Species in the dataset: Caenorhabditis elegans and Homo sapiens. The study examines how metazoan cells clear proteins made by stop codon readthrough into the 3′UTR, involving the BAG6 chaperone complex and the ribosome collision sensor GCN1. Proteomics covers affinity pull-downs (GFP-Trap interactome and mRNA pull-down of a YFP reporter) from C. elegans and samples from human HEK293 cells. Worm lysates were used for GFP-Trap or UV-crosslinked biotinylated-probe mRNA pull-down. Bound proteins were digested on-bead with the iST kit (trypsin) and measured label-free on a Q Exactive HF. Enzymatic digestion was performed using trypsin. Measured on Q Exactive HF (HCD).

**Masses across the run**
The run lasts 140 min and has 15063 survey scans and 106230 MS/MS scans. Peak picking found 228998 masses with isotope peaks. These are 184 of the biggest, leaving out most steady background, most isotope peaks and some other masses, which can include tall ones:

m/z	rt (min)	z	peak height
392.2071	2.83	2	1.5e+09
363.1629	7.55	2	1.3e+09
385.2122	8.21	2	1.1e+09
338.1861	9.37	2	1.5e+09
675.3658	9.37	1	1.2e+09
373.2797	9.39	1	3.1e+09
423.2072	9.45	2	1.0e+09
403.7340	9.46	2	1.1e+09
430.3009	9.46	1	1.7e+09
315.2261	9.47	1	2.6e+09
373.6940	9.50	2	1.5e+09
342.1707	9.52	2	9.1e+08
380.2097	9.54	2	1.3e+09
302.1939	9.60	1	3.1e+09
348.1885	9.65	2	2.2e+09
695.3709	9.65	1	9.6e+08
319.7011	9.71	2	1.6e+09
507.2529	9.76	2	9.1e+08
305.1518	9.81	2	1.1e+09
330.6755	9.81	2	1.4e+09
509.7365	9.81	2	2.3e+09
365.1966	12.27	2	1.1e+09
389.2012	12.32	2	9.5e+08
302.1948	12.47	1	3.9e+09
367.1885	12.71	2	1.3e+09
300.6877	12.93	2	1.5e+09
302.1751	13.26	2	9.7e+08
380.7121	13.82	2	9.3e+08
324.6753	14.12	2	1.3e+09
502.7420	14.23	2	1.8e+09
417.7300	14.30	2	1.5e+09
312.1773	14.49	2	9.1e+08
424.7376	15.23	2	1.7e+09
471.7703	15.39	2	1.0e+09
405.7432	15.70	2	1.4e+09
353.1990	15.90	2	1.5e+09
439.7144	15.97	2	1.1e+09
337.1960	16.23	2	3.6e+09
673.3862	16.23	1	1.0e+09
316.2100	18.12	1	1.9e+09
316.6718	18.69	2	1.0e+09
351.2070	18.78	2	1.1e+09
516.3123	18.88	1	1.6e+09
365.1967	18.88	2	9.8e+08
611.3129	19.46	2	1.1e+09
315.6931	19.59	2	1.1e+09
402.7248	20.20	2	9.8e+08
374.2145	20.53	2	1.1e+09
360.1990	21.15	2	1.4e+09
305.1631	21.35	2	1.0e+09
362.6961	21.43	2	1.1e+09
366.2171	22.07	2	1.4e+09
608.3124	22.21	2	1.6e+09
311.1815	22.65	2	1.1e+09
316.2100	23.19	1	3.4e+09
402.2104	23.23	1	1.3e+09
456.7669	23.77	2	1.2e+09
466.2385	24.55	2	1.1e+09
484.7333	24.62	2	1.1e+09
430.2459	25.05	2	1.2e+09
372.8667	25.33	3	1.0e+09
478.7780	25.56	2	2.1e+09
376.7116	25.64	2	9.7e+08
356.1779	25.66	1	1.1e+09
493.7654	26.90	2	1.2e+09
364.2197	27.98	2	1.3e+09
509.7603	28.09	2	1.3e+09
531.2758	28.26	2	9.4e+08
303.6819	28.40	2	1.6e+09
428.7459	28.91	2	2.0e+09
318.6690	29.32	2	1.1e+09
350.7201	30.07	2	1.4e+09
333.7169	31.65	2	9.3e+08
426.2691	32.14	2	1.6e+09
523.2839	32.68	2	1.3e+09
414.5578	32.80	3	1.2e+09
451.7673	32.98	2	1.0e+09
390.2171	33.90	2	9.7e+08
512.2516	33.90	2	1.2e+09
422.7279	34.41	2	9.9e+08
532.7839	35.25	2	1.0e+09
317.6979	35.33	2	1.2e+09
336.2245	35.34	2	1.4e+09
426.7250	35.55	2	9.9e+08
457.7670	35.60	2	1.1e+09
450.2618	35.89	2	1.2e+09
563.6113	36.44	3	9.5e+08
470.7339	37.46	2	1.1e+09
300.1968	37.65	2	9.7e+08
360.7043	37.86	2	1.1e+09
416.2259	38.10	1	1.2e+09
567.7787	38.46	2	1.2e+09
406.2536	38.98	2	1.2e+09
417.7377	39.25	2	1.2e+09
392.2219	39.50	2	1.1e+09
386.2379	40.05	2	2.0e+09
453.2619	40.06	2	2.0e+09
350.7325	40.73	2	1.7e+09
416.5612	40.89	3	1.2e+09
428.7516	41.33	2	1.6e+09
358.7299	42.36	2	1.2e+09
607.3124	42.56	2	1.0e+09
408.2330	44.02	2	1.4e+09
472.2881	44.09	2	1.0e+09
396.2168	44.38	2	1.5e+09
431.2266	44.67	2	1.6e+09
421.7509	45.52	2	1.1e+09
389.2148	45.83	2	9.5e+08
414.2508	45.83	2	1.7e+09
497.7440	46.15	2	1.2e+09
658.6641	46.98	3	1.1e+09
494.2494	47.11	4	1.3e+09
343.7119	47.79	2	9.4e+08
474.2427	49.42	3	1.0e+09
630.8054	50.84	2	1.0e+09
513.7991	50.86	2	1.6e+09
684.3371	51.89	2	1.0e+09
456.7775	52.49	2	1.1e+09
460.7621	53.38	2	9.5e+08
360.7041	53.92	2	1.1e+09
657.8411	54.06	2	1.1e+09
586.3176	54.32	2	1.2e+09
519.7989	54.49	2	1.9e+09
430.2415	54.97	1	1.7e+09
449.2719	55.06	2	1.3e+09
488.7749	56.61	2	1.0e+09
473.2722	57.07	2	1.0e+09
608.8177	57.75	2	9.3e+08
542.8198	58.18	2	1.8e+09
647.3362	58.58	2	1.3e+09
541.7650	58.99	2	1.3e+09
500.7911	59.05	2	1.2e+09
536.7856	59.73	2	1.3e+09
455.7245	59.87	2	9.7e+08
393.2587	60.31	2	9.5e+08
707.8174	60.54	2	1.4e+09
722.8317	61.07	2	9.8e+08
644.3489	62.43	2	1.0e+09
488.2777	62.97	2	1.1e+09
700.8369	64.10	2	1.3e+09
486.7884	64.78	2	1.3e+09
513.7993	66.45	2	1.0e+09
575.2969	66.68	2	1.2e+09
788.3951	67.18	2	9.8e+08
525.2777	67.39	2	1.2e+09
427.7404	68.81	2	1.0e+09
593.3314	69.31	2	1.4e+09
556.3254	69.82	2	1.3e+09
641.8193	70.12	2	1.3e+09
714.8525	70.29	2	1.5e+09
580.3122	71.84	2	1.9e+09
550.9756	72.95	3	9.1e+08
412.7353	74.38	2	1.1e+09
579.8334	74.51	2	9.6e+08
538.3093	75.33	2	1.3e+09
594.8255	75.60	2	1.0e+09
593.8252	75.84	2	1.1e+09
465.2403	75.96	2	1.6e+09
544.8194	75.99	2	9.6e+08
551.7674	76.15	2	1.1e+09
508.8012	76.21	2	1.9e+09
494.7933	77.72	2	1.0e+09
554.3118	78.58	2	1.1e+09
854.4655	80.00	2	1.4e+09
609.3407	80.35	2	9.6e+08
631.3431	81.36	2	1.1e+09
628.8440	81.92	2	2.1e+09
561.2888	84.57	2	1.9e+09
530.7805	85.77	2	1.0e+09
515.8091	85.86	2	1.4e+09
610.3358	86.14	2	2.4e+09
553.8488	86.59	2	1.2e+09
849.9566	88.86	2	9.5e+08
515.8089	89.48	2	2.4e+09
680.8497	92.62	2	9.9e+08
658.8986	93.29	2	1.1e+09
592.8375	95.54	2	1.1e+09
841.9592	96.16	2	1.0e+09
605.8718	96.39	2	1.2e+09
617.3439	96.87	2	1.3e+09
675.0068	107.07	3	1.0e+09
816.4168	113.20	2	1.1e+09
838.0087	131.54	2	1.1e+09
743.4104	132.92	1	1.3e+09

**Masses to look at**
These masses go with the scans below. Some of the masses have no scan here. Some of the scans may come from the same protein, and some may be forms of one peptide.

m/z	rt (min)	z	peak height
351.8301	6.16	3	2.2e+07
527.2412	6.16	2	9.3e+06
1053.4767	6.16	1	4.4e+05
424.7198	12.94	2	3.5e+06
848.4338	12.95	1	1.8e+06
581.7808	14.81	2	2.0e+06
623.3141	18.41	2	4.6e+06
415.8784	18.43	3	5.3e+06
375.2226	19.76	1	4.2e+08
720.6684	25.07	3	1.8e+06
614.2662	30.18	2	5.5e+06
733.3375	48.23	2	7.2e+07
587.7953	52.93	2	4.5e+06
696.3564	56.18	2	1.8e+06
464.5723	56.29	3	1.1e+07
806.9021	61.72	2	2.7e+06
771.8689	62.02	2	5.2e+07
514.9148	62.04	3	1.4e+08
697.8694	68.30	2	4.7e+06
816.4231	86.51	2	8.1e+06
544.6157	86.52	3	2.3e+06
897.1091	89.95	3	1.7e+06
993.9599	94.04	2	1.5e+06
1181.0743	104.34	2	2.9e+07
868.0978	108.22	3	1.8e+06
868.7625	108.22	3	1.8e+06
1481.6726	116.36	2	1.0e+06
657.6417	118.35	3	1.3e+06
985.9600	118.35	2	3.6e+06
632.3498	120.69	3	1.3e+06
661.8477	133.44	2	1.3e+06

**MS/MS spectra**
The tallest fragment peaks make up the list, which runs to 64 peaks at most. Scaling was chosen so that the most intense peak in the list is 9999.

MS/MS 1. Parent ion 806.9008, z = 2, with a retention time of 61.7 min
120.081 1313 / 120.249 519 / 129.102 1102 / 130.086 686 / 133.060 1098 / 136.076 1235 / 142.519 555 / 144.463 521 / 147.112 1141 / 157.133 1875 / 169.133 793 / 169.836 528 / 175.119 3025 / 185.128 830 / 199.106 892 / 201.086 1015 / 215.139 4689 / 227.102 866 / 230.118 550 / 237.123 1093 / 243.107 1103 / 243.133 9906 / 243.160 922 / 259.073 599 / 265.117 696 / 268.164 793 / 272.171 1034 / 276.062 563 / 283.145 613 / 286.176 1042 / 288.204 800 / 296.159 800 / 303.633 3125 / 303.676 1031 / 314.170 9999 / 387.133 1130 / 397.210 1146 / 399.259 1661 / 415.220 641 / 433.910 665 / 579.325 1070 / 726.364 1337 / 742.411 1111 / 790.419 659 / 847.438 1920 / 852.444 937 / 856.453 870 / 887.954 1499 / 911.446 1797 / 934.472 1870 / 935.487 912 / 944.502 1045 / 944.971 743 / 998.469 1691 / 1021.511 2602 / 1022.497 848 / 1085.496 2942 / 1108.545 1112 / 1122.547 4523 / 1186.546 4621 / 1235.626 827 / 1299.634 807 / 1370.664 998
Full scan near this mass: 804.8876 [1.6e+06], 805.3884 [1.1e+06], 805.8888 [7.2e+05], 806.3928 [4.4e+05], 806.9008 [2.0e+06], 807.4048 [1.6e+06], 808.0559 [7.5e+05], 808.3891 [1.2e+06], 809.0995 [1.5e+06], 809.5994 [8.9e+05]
Peaks accounted for:
175.119: y1 +R
288.204: y2 +I
579.325: y5 +GSF
726.364: y6 +M[Oxidation]
911.446: y8 +GQ
998.469: y9 +S
1085.496: y10 +S
1186.546: y11 +T
1299.634: y12 +I
1370.664: y13 +A
243.133: b2 +IE
314.170: b3 +A
790.419: y7-CH4SO
847.438: y8-CH4SO
934.472: y9-CH4SO
1021.511: y10-CH4SO
1122.547: y11-CH4SO
296.159: b3-H2O
215.139: a2
286.176: a3
157.133: AI-CO internal
185.128: AI internal
201.086: EA internal
415.220: EAIT internal
120.081: immonium F
Possible peptides:
1. IEAITSSGQM[Oxidation]GSFIR (0.99)
From: mRNA export factor GLE1 (GLE1, Q53GS7, Homo sapiens)

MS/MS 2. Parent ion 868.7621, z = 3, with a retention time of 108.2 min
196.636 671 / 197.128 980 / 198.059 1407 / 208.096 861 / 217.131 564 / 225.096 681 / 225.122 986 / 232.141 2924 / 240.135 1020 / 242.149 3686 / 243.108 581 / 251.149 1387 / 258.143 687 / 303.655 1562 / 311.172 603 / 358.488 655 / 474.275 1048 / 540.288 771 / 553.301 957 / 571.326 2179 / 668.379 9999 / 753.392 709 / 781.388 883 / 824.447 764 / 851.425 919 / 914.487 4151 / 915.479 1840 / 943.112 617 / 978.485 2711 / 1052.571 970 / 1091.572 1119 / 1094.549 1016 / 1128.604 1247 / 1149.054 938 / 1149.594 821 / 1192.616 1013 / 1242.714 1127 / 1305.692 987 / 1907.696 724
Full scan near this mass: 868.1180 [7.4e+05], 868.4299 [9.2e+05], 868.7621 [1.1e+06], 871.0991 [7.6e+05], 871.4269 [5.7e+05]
Peaks accounted for:
978.485: y8
1091.572: y9 +L
1192.616: y10 +T
1305.692: y11 +L
242.149: b2 +LQ
914.487: y8-CH4SO
225.122: b2-NH3
Possible peptides:
1. LQDTTFSFGYHLTLPQANM[Oxidation]VFR selected as M+2 (0.60)
From: Mitochondrial import receptor subunit TOM40B (TOMM40L, Q969M1, Homo sapiens), if the peptide is right

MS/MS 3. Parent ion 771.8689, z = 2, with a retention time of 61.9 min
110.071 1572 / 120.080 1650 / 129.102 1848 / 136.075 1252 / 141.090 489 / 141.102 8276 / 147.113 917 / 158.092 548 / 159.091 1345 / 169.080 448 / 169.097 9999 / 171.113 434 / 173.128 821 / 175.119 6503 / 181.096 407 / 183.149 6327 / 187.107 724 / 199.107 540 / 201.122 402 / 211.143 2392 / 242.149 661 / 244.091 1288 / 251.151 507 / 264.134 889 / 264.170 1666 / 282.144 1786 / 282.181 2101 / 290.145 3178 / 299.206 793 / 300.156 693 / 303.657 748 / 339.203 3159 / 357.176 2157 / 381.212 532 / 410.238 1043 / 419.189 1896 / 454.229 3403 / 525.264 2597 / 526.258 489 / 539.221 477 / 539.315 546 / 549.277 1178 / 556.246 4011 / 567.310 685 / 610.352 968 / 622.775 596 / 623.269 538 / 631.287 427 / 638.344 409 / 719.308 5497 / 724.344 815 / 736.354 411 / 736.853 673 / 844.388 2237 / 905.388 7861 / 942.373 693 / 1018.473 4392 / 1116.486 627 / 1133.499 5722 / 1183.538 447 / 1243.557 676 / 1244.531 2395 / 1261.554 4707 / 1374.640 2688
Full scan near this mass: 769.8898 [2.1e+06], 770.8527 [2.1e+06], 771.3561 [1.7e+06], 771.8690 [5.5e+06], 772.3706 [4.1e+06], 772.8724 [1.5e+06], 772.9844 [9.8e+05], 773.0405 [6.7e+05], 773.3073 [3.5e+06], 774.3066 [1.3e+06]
Peaks accounted for:
175.119: y1 +R
290.145: y2 +D
419.189: y3 +E
556.246: y4 +H
719.308: y5 +Y
905.388: y6 +W
1018.473: y7 +I
1133.499: y8 +D
1261.554: y9 +Q
631.287: y9++
1374.640: y10 +I
736.354: y11++ +P
169.097: b2 +AP
282.181: b3 +I
410.238: b4 +Q
525.264: b5 +D
638.344: b6 +I
158.092: y1-NH3
539.221: y4-NH3
1243.557: y9-H2O
1244.531: y9-NH3
264.170: b3-H2O
141.102: a2
610.352: a6
183.149: PI-CO internal
211.143: PI internal
242.149: IQ internal
244.091: QD internal
339.203: PIQ internal
357.176: IQD internal
454.229: PIQD internal
567.310: PIQDI internal
110.071: immonium H
136.075: immonium Y
159.091: immonium W
736.853: y11++ 13C
Possible peptides:
1. APIQDIWYHEDR (0.99)
From: Small ribosomal subunit protein mS23 (MRPS23, Q9Y3D9, Homo sapiens)

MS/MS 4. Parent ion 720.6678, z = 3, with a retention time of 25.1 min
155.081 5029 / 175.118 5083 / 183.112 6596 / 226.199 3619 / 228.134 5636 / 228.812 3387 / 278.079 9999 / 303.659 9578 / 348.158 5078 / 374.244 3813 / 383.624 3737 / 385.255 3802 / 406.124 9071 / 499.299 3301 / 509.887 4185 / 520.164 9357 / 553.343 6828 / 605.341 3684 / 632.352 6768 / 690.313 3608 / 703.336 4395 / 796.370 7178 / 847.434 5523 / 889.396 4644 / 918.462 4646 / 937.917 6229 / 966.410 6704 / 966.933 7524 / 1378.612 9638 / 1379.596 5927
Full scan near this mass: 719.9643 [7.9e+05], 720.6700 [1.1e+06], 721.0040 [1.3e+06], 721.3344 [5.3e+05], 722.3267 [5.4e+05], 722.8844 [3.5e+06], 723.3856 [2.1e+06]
Peaks accounted for:
632.352: y5
847.434: y7 +QS
918.462: y8 +A
1378.612: y12
796.370: y14++ +NV
889.396: y16++ +GE
937.917: y17++ +P
228.134: b2 +LN
Possible peptides:
1. LNGPGENVSEDEAQSSNQRK selected as M+1 (0.90)
From: La-related protein 1B (LARP1B, Q659C4, Homo sapiens)

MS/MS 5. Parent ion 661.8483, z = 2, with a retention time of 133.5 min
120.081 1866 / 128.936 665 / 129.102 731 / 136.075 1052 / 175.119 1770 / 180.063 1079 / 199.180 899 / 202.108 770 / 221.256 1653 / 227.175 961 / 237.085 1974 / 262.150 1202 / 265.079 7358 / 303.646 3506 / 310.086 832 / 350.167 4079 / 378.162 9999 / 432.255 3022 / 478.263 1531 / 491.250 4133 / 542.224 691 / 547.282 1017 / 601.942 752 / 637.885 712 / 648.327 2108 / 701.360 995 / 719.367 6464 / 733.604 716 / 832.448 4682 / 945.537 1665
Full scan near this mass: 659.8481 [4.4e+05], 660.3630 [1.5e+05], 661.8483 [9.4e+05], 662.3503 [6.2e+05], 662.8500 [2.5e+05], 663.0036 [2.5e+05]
Peaks accounted for:
175.119: y1 +R
491.250: b4
719.367: b6 +DL
832.448: b7 +L
701.360: b6-H2O
120.081: immonium F
Possible peptides:
1. LETFDLLRC[Carbamidomethyl]R (0.60)
2. SRSRSTNTAVSR selected as M+1 (0.20)
More than one sequence is compatible with the scan.
From: F-box domain-containing protein (fbxa-48, Q95XL3, Caenorhabditis elegans), if the peptide is right

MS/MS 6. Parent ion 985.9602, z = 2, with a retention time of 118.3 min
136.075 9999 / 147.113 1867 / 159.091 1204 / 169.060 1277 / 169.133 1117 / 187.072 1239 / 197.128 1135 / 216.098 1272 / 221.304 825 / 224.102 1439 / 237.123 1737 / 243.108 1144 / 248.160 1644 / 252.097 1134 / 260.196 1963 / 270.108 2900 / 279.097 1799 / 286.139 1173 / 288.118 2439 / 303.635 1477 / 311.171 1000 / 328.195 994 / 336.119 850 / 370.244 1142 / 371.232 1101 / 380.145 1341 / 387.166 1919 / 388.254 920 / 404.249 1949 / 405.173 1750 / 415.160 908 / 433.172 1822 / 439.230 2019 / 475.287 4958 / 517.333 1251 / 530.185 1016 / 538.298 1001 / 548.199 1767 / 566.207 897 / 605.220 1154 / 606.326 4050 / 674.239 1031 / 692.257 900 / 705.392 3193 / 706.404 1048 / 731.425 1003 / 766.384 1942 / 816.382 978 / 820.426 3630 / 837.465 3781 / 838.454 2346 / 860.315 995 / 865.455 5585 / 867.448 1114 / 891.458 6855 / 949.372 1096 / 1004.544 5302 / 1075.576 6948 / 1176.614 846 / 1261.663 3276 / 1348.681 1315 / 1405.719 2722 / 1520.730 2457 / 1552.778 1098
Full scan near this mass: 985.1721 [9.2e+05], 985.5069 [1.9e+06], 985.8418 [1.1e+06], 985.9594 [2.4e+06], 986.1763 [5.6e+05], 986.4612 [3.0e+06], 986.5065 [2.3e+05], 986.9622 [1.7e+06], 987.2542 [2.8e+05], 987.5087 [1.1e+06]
Peaks accounted for:
147.113: y1 +K
260.196: y2 +L
388.254: y3 +Q
475.287: y4 +S
606.326: y5 +M
705.392: y6 +V
820.426: y7 +D
891.458: y8 +A
1004.544: y9 +L
1075.576: y10 +A
538.298: y10++
1261.663: y11 +W
1348.681: y12 +S
1405.719: y13 +G
1520.730: y14 +D
187.072: b2 +EG
288.118: b3 +T
566.207: b5 +YD
370.244: y3-H2O
371.232: y3-NH3
169.060: b2-H2O
270.108: b3-H2O
433.172: b4-H2O
548.199: b5-H2O
605.220: b6-H2O
692.257: b7-H2O
949.372: b9-H2O
216.098: SQ internal
279.097: YD internal
286.139: ADV internal
336.119: YDG internal
380.145: TYD internal
136.075: immonium Y
159.091: immonium W
Possible peptides:
1. EGTYDGSWALADVMSQLK (0.99)
From: Probable ATP-dependent RNA helicase DDX27 (DDX27, Q96GQ7, Homo sapiens)

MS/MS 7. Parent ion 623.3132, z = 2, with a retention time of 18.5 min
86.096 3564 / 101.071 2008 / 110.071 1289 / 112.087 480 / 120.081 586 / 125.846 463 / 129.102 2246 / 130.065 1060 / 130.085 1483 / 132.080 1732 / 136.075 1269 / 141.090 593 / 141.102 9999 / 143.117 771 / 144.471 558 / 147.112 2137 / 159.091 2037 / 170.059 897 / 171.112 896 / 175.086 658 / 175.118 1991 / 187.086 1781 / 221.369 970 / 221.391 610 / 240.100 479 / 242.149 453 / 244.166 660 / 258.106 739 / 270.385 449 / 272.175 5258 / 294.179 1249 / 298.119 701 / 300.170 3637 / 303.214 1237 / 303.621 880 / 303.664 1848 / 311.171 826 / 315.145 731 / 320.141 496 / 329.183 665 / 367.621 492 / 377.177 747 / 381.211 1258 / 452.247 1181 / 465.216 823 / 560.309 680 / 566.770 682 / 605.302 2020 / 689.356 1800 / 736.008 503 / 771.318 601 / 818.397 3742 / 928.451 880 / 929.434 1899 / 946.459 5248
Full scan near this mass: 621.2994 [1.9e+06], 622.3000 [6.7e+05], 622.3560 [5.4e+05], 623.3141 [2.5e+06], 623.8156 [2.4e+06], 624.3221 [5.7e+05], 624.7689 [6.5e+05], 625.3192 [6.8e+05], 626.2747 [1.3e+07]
Peaks accounted for:
147.112: y1 +K
303.214: y2 +R
560.309: y4 +QE
689.356: y5 +E
818.397: y6 +E
946.459: y7 +Q
566.770: y8++ +W
300.170: b2 +LW
129.102: y1-H2O
130.085: y1-NH3
928.451: y7-H2O
929.434: y7-NH3
465.216: y7-NH3++
272.175: a2
258.106: QE internal
315.145: WQ internal
86.096: immonium L/I
101.071: immonium Q
112.087: immonium R-NH3
159.091: immonium W
Possible peptides:
1. LWQEEQERK (0.99)
From: mRNA export factor GLE1 (GLE1, Q53GS7, Homo sapiens)

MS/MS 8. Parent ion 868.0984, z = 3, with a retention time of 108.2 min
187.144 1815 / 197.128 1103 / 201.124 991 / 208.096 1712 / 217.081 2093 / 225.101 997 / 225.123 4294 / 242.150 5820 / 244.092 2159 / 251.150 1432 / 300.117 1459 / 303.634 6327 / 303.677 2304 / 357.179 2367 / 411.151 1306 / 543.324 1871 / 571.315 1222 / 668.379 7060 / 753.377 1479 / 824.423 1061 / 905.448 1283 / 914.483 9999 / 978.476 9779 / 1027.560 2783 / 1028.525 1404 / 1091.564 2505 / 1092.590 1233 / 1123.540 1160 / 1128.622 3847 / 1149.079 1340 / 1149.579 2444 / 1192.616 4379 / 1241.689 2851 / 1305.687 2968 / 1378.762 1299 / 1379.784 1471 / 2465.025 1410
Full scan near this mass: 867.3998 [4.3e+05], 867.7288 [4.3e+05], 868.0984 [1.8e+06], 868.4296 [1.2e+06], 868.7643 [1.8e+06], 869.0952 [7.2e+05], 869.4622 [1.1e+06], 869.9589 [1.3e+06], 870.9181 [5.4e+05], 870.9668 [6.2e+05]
Peaks accounted for:
753.377: y6
978.476: y8 +PQ
1091.564: y9 +L
1192.616: y10 +T
1305.687: y11 +L
905.448: y15++
1123.540: y19++
242.150: b2 +LQ
357.179: b3 +D
914.483: y8-CH4SO
1027.560: y9-CH4SO
1241.689: y11-CH4SO
1378.762: y12-CH4SO
225.123: b2-NH3
Possible peptides:
1. LQDTTFSFGYHLTLPQANM[Oxidation]VFR (0.90)
From: Mitochondrial import receptor subunit TOM40B (TOMM40L, Q969M1, Homo sapiens)

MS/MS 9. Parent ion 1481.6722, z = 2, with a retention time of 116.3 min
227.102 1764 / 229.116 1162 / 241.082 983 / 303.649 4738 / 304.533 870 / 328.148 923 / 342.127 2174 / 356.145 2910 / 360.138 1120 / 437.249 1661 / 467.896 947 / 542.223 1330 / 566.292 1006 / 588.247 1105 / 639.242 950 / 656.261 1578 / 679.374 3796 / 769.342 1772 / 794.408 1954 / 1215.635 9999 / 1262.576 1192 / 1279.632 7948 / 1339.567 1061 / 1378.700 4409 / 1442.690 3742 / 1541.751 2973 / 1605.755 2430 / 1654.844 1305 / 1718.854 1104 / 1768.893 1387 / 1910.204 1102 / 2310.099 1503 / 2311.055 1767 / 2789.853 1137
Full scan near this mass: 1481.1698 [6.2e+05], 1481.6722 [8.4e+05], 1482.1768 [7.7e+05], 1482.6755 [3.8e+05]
Peaks accounted for: none
Possible peptides: unidentified

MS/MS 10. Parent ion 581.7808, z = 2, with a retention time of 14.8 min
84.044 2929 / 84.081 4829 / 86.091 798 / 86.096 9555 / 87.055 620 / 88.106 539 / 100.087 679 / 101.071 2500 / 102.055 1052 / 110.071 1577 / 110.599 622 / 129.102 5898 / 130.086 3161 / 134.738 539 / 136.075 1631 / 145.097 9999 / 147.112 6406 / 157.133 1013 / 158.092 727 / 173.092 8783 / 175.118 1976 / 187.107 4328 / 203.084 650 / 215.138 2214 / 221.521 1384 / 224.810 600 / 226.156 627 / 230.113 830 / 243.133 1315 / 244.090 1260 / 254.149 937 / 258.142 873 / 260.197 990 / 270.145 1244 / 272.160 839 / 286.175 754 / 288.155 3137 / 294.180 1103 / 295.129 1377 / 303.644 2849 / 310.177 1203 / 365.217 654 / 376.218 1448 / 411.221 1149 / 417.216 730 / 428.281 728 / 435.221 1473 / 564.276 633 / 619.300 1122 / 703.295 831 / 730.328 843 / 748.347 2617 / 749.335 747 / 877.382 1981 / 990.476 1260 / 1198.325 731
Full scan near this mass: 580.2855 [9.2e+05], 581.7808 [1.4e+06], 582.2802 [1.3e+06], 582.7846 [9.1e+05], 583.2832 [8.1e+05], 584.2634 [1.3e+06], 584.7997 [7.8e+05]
Peaks accounted for:
147.112: y1 +K
376.218: y3 +TQ
619.300: y5 +NE
748.347: y6 +E
877.382: y7 +E
990.476: y8 +L
173.092: b2 +TA
286.175: b3 +L
129.102: y1-H2O
130.086: y1-NH3
258.142: y2-NH3
730.328: y6-H2O
145.097: a2
215.138: LE-CO internal
230.113: TQ internal
243.133: LE internal
244.090: EN internal
84.044: immonium E-H2O
84.081: immonium K-NH3
86.096: immonium L/I
87.055: immonium N
101.071: immonium Q
102.055: immonium E
Possible peptides:
1. TALEENETQK (0.99)
From: Small ribosomal subunit protein mS23 (MRPS23, Q9Y3D9, Homo sapiens)

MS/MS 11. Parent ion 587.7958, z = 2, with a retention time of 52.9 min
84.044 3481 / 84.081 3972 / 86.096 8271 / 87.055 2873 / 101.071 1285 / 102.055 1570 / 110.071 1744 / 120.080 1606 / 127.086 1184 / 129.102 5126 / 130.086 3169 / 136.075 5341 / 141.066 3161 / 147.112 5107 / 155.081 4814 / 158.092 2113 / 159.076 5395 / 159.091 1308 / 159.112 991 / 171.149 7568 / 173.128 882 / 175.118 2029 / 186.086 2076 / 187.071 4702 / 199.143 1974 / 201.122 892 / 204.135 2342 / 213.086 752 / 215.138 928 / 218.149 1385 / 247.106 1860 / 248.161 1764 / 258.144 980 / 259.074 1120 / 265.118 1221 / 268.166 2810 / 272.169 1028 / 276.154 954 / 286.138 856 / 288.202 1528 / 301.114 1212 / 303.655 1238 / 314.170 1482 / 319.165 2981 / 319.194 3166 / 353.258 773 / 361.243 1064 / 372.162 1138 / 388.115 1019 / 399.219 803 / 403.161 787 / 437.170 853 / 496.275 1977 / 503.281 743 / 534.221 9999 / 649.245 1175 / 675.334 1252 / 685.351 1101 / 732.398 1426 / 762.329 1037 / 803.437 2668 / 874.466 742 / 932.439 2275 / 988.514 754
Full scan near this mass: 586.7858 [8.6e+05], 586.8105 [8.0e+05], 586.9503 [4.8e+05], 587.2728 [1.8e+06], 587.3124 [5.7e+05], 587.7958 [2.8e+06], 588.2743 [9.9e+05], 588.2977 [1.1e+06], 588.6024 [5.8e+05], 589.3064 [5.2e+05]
Peaks accounted for:
147.112: y1 +K
218.149: y2 +A
319.194: y3 +T
732.398: y6 +NWL
803.437: y7 +A
874.466: y8 +A
988.514: y9 +N
187.071: b2 +GE
301.114: b3 +N
129.102: y1-H2O
130.086: y1-NH3
201.122: y2-NH3
159.076: a2
372.162: ANW internal
84.044: immonium E-H2O
84.081: immonium K-NH3
86.096: immonium L/I
87.055: immonium N
102.055: immonium E
159.091: immonium W
Possible peptides:
1. GENAANWLTAK (0.99)
From: Homeobox protein Hox-A10 (HOXA10, P31260, Homo sapiens)

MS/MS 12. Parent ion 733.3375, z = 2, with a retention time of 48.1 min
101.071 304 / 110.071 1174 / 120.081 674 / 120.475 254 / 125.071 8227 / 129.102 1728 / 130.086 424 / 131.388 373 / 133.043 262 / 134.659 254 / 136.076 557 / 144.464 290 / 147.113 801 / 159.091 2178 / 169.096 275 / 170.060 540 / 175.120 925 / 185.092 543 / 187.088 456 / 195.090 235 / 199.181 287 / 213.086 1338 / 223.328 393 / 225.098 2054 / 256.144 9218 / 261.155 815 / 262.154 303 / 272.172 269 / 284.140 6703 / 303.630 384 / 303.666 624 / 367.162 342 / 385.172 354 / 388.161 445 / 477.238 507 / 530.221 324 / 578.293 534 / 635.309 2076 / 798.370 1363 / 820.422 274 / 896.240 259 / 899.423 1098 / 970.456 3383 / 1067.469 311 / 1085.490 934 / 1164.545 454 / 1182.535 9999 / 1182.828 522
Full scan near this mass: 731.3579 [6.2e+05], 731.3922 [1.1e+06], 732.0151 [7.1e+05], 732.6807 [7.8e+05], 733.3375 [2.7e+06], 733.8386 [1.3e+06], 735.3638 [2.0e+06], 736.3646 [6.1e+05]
Peaks accounted for:
175.120: y1 +R
262.154: y2 +S
477.238: y5 +GSA
578.293: y6 +T
635.309: y7 +G
798.370: y8 +Y
899.423: y9 +T
970.456: y10 +A
1085.490: y11 +D
1182.535: y12 +P
284.140: b2 +PW
1067.469: y11-H2O
1164.545: y12-H2O
256.144: a2
185.092: PD-CO internal
213.086: PD internal
385.172: PDAT internal
136.076: immonium Y
159.091: immonium W
Possible peptides:
1. PWPDATYGTGSASR (0.99)
From: Thyroid hormone receptor-associated protein 3 (THRAP3, Q9Y2W1, Homo sapiens)

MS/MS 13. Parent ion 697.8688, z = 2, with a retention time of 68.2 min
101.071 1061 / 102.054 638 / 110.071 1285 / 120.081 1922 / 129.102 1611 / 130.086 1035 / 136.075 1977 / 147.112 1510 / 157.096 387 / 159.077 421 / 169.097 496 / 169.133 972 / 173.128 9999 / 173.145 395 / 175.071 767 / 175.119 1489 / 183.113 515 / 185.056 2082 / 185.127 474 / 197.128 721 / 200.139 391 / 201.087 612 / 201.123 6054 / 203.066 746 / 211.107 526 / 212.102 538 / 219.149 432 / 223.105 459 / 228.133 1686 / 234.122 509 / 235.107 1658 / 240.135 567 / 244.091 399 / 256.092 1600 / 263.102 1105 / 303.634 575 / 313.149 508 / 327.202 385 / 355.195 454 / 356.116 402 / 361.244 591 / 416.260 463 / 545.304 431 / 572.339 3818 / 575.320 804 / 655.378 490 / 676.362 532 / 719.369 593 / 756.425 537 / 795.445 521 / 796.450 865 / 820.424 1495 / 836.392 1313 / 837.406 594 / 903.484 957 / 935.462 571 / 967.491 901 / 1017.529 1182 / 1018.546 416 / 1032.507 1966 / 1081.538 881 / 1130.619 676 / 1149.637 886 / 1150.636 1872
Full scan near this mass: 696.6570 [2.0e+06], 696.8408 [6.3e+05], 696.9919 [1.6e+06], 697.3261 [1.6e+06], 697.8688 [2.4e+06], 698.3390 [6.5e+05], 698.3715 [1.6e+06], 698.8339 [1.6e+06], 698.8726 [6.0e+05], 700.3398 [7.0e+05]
Peaks accounted for:
147.112: y1 +K
361.244: y3 +TI
572.339: y5 +PN
719.369: y6 +M[Oxidation]
820.424: y7 +T
967.491: y8 +F
1081.538: y9 +N
201.123: b2 +TV
575.320: b5 +INF
676.362: b6 +T
129.102: y1-H2O
130.086: y1-NH3
655.378: y6-CH4SO
756.425: y7-CH4SO
1017.529: y9-CH4SO
1130.619: y10-CH4SO
183.113: b2-H2O
173.128: a2
200.139: IN-CO internal
212.102: PN internal
228.133: IN internal
313.149: PNT internal
327.202: VIN internal
120.081: immonium F
Possible peptides:
1. TVINFTM[Oxidation]PNTIK (0.99)
From: Probable ATP-dependent RNA helicase DDX27 (DDX27, Q96GQ7, Homo sapiens)

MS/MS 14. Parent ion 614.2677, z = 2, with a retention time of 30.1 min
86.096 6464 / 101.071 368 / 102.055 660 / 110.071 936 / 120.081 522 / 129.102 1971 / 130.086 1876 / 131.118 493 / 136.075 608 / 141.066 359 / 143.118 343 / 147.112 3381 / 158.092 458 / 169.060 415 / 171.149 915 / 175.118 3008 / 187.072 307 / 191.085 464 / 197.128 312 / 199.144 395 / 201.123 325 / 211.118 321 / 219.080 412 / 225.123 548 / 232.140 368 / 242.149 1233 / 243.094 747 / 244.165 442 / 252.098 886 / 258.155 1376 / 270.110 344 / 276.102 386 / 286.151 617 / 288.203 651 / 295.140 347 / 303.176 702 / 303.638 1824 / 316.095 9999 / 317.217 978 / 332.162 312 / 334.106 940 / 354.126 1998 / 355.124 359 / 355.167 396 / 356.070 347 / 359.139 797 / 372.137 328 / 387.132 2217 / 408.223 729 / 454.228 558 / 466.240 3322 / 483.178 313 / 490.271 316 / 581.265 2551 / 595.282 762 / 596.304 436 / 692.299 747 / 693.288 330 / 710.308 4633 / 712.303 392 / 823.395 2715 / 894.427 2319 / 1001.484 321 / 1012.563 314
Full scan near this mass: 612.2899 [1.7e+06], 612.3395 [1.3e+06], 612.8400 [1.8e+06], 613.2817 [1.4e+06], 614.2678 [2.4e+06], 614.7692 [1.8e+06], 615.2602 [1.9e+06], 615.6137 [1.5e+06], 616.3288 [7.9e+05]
Peaks accounted for:
175.118: y1 +R
303.176: y2 +Q
466.240: y3 +Y
581.265: y4 +D
710.308: y5 +E
823.395: y6 +L
894.427: y7 +A
187.072: b2 +EG
334.106: b3 +M[Oxidation]
158.092: y1-NH3
286.151: y2-NH3
692.299: y5-H2O
693.288: y5-NH3
169.060: b2-H2O
270.110: b3-CH4SO
316.095: b3-H2O
387.132: b4-H2O
454.228: b5-CH4SO
102.055: a1
191.085: M[Oxidation]A-CO internal
219.080: M[Oxidation]A internal
276.102: GM[Oxidation]A internal
332.162: M[Oxidation]AL internal
86.096: immonium L/I
101.071: immonium Q
136.075: immonium Y
Possible peptides:
1. EGM[Oxidation]ALEDYQR (0.99)
From: mRNA export factor GLE1 (GLE1, Q53GS7, Homo sapiens)

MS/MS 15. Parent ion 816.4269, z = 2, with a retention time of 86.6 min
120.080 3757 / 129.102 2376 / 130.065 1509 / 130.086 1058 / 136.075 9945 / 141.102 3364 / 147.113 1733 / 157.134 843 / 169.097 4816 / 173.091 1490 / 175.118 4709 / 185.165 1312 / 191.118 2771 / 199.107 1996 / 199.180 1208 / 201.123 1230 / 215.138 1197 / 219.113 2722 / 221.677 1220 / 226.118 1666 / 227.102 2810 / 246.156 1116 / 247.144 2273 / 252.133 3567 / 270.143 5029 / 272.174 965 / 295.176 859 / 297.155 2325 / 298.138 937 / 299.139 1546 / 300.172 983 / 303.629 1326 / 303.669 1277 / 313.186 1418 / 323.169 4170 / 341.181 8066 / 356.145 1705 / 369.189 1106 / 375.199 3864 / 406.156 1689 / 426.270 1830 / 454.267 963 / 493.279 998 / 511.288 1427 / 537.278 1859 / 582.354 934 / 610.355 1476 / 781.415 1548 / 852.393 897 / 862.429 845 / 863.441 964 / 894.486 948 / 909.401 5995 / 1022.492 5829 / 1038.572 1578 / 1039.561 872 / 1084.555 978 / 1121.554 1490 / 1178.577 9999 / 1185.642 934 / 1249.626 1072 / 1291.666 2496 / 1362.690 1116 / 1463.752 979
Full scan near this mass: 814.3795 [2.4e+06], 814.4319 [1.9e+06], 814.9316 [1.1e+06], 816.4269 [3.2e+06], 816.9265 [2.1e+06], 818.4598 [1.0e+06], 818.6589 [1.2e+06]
Peaks accounted for:
175.118: y1 +R
375.199: y3 +AE
852.393: y7
909.401: y8 +G
1022.492: y9 +I
1121.554: y10 +V
1178.577: y11 +G
1291.666: y12 +I
1362.690: y13 +A
1463.752: y14 +T
169.097: b2 +PA
270.143: b3 +T
341.181: b4 +A
454.267: b5 +I
511.288: b6 +G
610.355: b7 +V
252.133: b3-H2O
323.169: b4-H2O
493.279: b6-H2O
141.102: a2
313.186: a4
426.270: a5
173.091: AT internal
120.080: immonium F
Possible peptides:
1. PATAIGVIGNFTDAER (0.90)
From: Kinesin-1 heavy chain (KIF5B, P33176, Homo sapiens)

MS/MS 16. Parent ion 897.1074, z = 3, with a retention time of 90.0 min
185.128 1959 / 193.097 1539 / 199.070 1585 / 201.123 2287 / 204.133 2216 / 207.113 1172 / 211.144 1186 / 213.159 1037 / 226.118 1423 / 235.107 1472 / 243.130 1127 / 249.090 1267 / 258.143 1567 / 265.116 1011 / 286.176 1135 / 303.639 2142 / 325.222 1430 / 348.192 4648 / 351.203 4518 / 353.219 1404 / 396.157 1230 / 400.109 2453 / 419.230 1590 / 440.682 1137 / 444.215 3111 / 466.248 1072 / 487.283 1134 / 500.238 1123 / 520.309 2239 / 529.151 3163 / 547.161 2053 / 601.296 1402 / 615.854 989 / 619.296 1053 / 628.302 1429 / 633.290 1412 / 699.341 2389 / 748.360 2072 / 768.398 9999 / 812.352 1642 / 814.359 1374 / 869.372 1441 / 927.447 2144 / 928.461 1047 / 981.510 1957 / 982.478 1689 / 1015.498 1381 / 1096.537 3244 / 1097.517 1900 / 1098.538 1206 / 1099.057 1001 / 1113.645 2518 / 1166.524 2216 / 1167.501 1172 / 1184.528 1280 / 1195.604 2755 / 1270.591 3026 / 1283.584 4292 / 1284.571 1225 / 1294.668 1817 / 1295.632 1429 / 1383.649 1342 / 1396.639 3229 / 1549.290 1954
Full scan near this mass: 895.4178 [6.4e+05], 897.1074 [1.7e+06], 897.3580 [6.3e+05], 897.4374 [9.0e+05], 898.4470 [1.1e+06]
Peaks accounted for:
628.302: y5
699.341: y6 +A
814.359: y7 +D
927.447: y8 +L
1270.591: y11 +SQQ
1015.498: y17++
185.128: b2 +AL
348.192: b3 +Y
419.230: b4 +A
1166.524: y10-NH3
Possible peptides:
1. ALYALQEEM[Oxidation]LQLSQQLDASEQHK (0.90)
From: mRNA export factor GLE1 (GLE1, Q53GS7, Homo sapiens)

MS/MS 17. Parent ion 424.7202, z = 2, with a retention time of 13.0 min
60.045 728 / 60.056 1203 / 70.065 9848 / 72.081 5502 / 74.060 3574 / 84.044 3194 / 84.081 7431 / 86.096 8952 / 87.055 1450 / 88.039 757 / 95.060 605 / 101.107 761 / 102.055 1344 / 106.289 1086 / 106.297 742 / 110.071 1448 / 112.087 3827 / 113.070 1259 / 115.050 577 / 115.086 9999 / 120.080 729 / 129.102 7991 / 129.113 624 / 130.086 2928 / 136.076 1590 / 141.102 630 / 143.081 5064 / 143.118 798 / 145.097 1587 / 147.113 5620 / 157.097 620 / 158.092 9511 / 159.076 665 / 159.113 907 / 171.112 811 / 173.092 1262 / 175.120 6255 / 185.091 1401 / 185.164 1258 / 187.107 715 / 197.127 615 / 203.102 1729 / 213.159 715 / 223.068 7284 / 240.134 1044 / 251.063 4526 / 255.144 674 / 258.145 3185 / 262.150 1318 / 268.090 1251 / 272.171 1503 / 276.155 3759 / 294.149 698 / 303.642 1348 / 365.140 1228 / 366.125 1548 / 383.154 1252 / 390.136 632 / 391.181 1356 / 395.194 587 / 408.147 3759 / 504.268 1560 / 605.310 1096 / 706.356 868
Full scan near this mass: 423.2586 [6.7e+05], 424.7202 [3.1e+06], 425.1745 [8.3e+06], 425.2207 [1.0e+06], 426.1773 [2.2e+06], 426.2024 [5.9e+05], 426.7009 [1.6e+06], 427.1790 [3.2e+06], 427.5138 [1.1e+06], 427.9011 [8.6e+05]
Peaks accounted for:
147.113: y1 +K
276.155: y2 +E
391.181: y3 +D
504.268: y4 +L
605.310: y5 +T
706.356: y6 +T
143.081: b2 +AA
129.102: y1-H2O
130.086: y1-NH3
258.145: y2-H2O
115.086: a2
74.060: immonium T
84.044: immonium E-H2O
84.081: immonium K-NH3
86.096: immonium L/I
88.039: immonium D
101.107: immonium K
102.055: immonium E
Possible peptides:
1. AATTLDEK (0.99)
From: Probable ATP-dependent RNA helicase DDX27 (DDX27, Q96GQ7, Homo sapiens)

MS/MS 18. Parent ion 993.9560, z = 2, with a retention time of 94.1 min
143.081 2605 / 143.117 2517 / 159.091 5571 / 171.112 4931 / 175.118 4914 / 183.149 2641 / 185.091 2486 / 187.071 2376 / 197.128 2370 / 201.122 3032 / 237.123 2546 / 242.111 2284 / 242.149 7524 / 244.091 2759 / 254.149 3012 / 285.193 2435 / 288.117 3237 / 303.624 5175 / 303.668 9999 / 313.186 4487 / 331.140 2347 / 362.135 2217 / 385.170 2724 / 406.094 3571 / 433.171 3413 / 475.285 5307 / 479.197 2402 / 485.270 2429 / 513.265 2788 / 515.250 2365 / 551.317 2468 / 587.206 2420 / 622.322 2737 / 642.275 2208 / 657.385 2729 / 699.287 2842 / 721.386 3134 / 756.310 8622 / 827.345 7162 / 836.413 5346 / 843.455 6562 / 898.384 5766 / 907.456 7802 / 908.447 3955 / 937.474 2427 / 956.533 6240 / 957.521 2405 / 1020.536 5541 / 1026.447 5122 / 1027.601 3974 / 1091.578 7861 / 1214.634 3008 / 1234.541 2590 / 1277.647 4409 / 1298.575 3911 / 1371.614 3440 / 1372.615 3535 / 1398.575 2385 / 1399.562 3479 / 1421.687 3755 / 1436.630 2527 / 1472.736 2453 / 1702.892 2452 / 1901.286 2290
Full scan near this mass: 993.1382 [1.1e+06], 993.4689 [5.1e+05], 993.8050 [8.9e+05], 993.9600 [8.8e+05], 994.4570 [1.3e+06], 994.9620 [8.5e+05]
Compared with scan 6, the neutral mass is about 15.99 Da heavier. The peaks in common include scan 6's b2, b3 and y4. Shifted by that mass: scan 6's y5 to 622.322, y6 to 721.386, y7 to 836.413, y8 to 907.456, y9 to 1020.536.
Peaks accounted for:
475.285: y4
622.322: y5 +M[Oxidation]
721.386: y6 +V
836.413: y7 +D
907.456: y8 +A
1020.536: y9 +L
1091.578: y10 +A
1277.647: y11 +W
1421.687: y13 +GS
187.071: b2 +EG
288.117: b3 +T
657.385: y6-CH4SO
843.455: y8-CH4SO
956.533: y9-CH4SO
1472.736: y14-CH4SO
433.171: b4-H2O
331.140: GSW internal
362.135: DVM[Oxidation] internal
159.091: immonium W
Possible peptides:
1. EGTYDGSWALADVM[Oxidation]SQLK (0.99)
From: Probable ATP-dependent RNA helicase DDX27 (DDX27, Q96GQ7, Homo sapiens)

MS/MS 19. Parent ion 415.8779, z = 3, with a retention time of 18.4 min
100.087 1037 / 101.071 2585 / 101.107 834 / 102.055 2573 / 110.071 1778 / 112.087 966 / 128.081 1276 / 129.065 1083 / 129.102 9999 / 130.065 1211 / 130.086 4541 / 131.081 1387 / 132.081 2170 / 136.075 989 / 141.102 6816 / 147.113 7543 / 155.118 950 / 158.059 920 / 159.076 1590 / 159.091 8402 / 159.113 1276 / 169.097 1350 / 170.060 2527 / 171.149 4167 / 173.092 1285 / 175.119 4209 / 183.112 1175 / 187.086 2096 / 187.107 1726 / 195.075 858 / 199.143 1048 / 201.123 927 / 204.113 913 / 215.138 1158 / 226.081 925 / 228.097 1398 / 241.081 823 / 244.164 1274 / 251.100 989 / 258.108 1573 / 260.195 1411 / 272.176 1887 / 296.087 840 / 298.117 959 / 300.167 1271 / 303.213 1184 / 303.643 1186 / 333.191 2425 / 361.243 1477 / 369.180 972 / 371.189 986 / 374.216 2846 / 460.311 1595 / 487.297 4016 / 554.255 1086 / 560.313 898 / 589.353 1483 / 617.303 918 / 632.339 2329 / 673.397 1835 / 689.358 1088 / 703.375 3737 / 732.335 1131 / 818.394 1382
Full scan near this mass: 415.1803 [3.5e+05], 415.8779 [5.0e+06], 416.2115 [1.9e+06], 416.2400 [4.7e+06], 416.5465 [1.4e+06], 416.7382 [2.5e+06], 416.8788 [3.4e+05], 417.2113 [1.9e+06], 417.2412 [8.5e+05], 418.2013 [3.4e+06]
Same neutral mass as scan 7, in a different charge state and at about the same time. The peaks in common include scan 7's b2, y1, y2, y4, y5 and y6.
Peaks accounted for:
147.113: y1 +K
303.213: y2 +R
560.313: y4 +QE
689.358: y5 +E
818.394: y6 +E
300.167: b2 +LW
129.102: y1-H2O
130.086: y1-NH3
272.176: a2
101.071: immonium Q
101.107: immonium K
102.055: immonium E
112.087: immonium R-NH3
159.091: immonium W
Possible peptides:
1. LWQEEQERK (0.98)
From: mRNA export factor GLE1 (GLE1, Q53GS7, Homo sapiens)

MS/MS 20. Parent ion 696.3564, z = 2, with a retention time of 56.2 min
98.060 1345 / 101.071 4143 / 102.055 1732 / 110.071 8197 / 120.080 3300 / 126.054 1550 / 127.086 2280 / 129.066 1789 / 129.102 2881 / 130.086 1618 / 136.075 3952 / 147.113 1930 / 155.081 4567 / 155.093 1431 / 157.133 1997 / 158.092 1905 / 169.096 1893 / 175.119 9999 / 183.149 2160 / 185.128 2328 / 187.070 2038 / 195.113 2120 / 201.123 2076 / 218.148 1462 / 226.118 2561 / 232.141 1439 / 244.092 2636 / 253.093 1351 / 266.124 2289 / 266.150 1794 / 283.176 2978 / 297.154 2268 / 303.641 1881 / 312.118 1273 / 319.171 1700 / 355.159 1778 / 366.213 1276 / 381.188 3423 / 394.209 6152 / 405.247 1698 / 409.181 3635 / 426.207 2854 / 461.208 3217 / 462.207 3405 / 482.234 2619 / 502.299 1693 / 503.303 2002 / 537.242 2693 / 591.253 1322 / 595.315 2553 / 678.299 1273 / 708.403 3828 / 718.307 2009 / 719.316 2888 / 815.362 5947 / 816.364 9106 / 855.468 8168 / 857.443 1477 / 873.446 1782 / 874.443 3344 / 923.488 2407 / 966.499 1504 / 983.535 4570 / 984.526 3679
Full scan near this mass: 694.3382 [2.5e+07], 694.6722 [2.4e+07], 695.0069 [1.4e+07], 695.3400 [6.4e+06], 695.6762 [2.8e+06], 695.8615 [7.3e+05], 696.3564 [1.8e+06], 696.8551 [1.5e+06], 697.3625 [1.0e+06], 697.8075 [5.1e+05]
Peaks accounted for:
175.119: y1 +R
232.141: y2 +G
319.171: y3 +S
482.234: y4 +Y
595.315: y5 +L
708.403: y6 +L
855.468: y7 +F
983.535: y8 +Q
409.181: b4
537.242: b5 +Q
158.092: y1-NH3
966.499: y8-NH3
129.102: a2
381.188: a4
502.299: QFLL internal
101.071: immonium Q
110.071: immonium H
120.080: immonium F
136.075: immonium Y
Possible peptides:
1. VGDHQFLLYSGR (0.99)
From: Uncharacterized protein KIAA2013 (KIAA2013, Q8IYS2, Homo sapiens)

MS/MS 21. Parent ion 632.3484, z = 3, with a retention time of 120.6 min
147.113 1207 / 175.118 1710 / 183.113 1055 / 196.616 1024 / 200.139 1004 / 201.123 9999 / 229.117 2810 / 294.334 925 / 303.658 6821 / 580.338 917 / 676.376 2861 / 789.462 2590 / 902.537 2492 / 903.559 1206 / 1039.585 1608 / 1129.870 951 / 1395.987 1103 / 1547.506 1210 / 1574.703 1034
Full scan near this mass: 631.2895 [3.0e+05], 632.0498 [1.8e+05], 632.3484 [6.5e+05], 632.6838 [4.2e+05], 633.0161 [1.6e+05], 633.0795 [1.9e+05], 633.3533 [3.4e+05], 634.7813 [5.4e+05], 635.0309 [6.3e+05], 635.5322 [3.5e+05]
Peaks accounted for:
175.118: y1 +R
676.376: y6
789.462: y7 +I
902.537: y8 +L
1039.585: y9 +H
229.117: b2 +DL
201.123: a2
Possible peptides:
1. DLENLGLTHLIGSPFLR (0.90)
From: Nucleolar protein 10 (NOL10, Q9BSC4, Homo sapiens)

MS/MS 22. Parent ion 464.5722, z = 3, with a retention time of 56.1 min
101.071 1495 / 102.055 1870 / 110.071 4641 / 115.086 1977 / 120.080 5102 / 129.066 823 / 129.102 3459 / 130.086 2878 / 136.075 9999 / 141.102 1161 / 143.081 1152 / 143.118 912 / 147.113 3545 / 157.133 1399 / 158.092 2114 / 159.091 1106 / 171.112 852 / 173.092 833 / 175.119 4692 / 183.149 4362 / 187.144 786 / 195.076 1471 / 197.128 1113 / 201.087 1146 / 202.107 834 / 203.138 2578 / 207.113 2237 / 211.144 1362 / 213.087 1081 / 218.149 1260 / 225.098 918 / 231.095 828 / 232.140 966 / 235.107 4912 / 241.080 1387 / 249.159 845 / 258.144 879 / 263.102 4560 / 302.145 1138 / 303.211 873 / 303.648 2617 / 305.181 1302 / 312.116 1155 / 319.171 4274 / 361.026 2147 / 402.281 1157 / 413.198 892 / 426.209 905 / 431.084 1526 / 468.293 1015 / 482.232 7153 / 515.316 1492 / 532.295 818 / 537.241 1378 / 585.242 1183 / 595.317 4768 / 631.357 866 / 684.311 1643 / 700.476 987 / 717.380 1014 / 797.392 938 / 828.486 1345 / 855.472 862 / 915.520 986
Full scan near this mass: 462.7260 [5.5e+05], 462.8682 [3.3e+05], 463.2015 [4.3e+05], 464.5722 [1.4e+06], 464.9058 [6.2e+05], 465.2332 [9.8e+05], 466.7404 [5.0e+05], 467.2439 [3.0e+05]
The same neutral mass as scan 20, in a different charge state and at about the same time. Shared peaks include scan 20's b5, y1, y2, y3, y4, y5 and y7.
Peaks accounted for:
175.119: y1 +R
232.140: y2 +G
319.171: y3 +S
482.232: y4 +Y
595.317: y5 +L
855.472: y7 +FL
537.241: b5
684.311: b6 +F
797.392: b7 +L
158.092: y1-NH3
302.145: y3-NH3
129.102: a2
101.071: immonium Q
110.071: immonium H
120.080: immonium F
136.075: immonium Y
Possible peptides:
1. VGDHQFLLYSGR (0.99)
From: Uncharacterized protein KIAA2013 (KIAA2013, Q8IYS2, Homo sapiens)

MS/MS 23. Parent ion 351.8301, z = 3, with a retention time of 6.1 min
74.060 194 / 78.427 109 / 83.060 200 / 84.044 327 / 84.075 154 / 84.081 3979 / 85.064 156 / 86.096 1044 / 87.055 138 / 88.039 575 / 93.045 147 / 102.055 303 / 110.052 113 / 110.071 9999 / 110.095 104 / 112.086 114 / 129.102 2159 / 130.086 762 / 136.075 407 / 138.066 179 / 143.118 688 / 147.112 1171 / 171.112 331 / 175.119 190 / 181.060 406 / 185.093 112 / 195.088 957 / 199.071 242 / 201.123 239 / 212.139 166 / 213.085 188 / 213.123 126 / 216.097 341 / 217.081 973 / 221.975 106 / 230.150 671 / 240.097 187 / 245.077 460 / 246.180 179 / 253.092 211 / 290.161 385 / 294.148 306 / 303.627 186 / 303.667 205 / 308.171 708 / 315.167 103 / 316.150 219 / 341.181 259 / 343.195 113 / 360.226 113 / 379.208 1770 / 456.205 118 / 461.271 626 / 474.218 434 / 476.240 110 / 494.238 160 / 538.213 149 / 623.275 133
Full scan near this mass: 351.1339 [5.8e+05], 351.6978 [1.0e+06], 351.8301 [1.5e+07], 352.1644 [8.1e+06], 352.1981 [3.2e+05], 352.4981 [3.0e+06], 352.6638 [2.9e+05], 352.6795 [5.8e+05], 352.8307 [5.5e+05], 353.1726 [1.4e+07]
Peaks accounted for:
147.112: y1 +K
74.060: y1++
294.148: y2 +M[Oxidation]
538.213: y4 +DE
195.088: b2 +HG
308.171: b3 +L
379.208: b4 +A
316.150: b6++ +HD
129.102: y1-H2O
130.086: y1-NH3
230.150: y2-CH4SO
474.218: y4-CH4SO
290.161: b3-H2O
143.118: GL-CO internal
171.112: GL internal
217.081: DE-CO internal
245.077: DE internal
253.092: HD internal
84.044: immonium E-H2O
84.081: immonium K-NH3
86.096: immonium L/I
88.039: immonium D
102.055: immonium E
110.071: immonium H
Possible peptides:
1. HGLAHDEM[Oxidation]K (0.99)
From: Thyroid hormone receptor-associated protein 3 (THRAP3, Q9Y2W1, Homo sapiens)

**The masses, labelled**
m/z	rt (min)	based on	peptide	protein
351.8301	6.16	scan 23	HGLAHDEM[Oxidation]K	THRAP3
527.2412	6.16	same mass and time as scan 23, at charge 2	HGLAHDEM[Oxidation]K	THRAP3
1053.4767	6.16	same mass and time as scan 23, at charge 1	HGLAHDEM[Oxidation]K	THRAP3
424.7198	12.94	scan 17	AATTLDEK	DDX27
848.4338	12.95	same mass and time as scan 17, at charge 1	AATTLDEK	DDX27
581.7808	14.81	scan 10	TALEENETQK	MRPS23
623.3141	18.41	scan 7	LWQEEQERK	GLE1
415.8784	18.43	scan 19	LWQEEQERK	GLE1
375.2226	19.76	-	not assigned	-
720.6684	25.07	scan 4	LNGPGENVSEDEAQSSNQRK selected as M+1	LARP1B
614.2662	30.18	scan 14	EGM[Oxidation]ALEDYQR	GLE1
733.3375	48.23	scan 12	PWPDATYGTGSASR	THRAP3
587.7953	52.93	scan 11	GENAANWLTAK	HOXA10
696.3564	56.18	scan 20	VGDHQFLLYSGR	KIAA2013
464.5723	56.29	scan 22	VGDHQFLLYSGR	KIAA2013
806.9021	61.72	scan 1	IEAITSSGQM[Oxidation]GSFIR	GLE1
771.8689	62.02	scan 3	APIQDIWYHEDR	MRPS23
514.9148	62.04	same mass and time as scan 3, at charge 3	APIQDIWYHEDR	MRPS23
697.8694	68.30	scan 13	TVINFTM[Oxidation]PNTIK	DDX27
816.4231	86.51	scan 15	PATAIGVIGNFTDAER	KIF5B
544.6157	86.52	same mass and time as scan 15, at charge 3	PATAIGVIGNFTDAER	KIF5B
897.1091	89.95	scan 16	ALYALQEEM[Oxidation]LQLSQQLDASEQHK	GLE1
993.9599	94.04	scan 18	EGTYDGSWALADVM[Oxidation]SQLK	DDX27
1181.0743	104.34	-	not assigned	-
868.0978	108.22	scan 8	LQDTTFSFGYHLTLPQANM[Oxidation]VFR	TOMM40L
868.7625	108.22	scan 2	LQDTTFSFGYHLTLPQANM[Oxidation]VFR selected as M+2 (uncertain)	TOMM40L, if the peptide is right
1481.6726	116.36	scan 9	not assigned	-
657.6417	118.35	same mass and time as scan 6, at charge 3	EGTYDGSWALADVMSQLK	DDX27
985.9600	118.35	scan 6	EGTYDGSWALADVMSQLK	DDX27
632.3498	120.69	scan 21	DLENLGLTHLIGSPFLR	NOL10
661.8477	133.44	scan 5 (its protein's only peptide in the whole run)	LETFDLLRC[Carbamidomethyl]R (uncertain)	fbxa-48, if the peptide is right (rests on one peptide)

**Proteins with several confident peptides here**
- Scans 1, 7, 14, 16 and 19: 4 peptides of mRNA export factor GLE1 (GLE1, Q53GS7, Homo sapiens). These scans cover residues 149-157, 247-269, 540-549 and 656-670 of its 698 residues.
- Scans 3 and 10: 2 peptides of Small ribosomal subunit protein mS23 (MRPS23, Q9Y3D9, Homo sapiens). These scans cover residues 58-69 and 160-169 of its 190 residues.
- Scans 6, 13, 17 and 18: 3 peptides of Probable ATP-dependent RNA helicase DDX27 (DDX27, Q96GQ7, Homo sapiens). These scans cover residues 61-78, 82-89 and 503-514 of its 765 residues.
- Scans 12 and 23: 2 peptides of Thyroid hormone receptor-associated protein 3 (THRAP3, Q9Y2W1, Homo sapiens). These scans cover residues 222-235 and 689-697 of its 955 residues.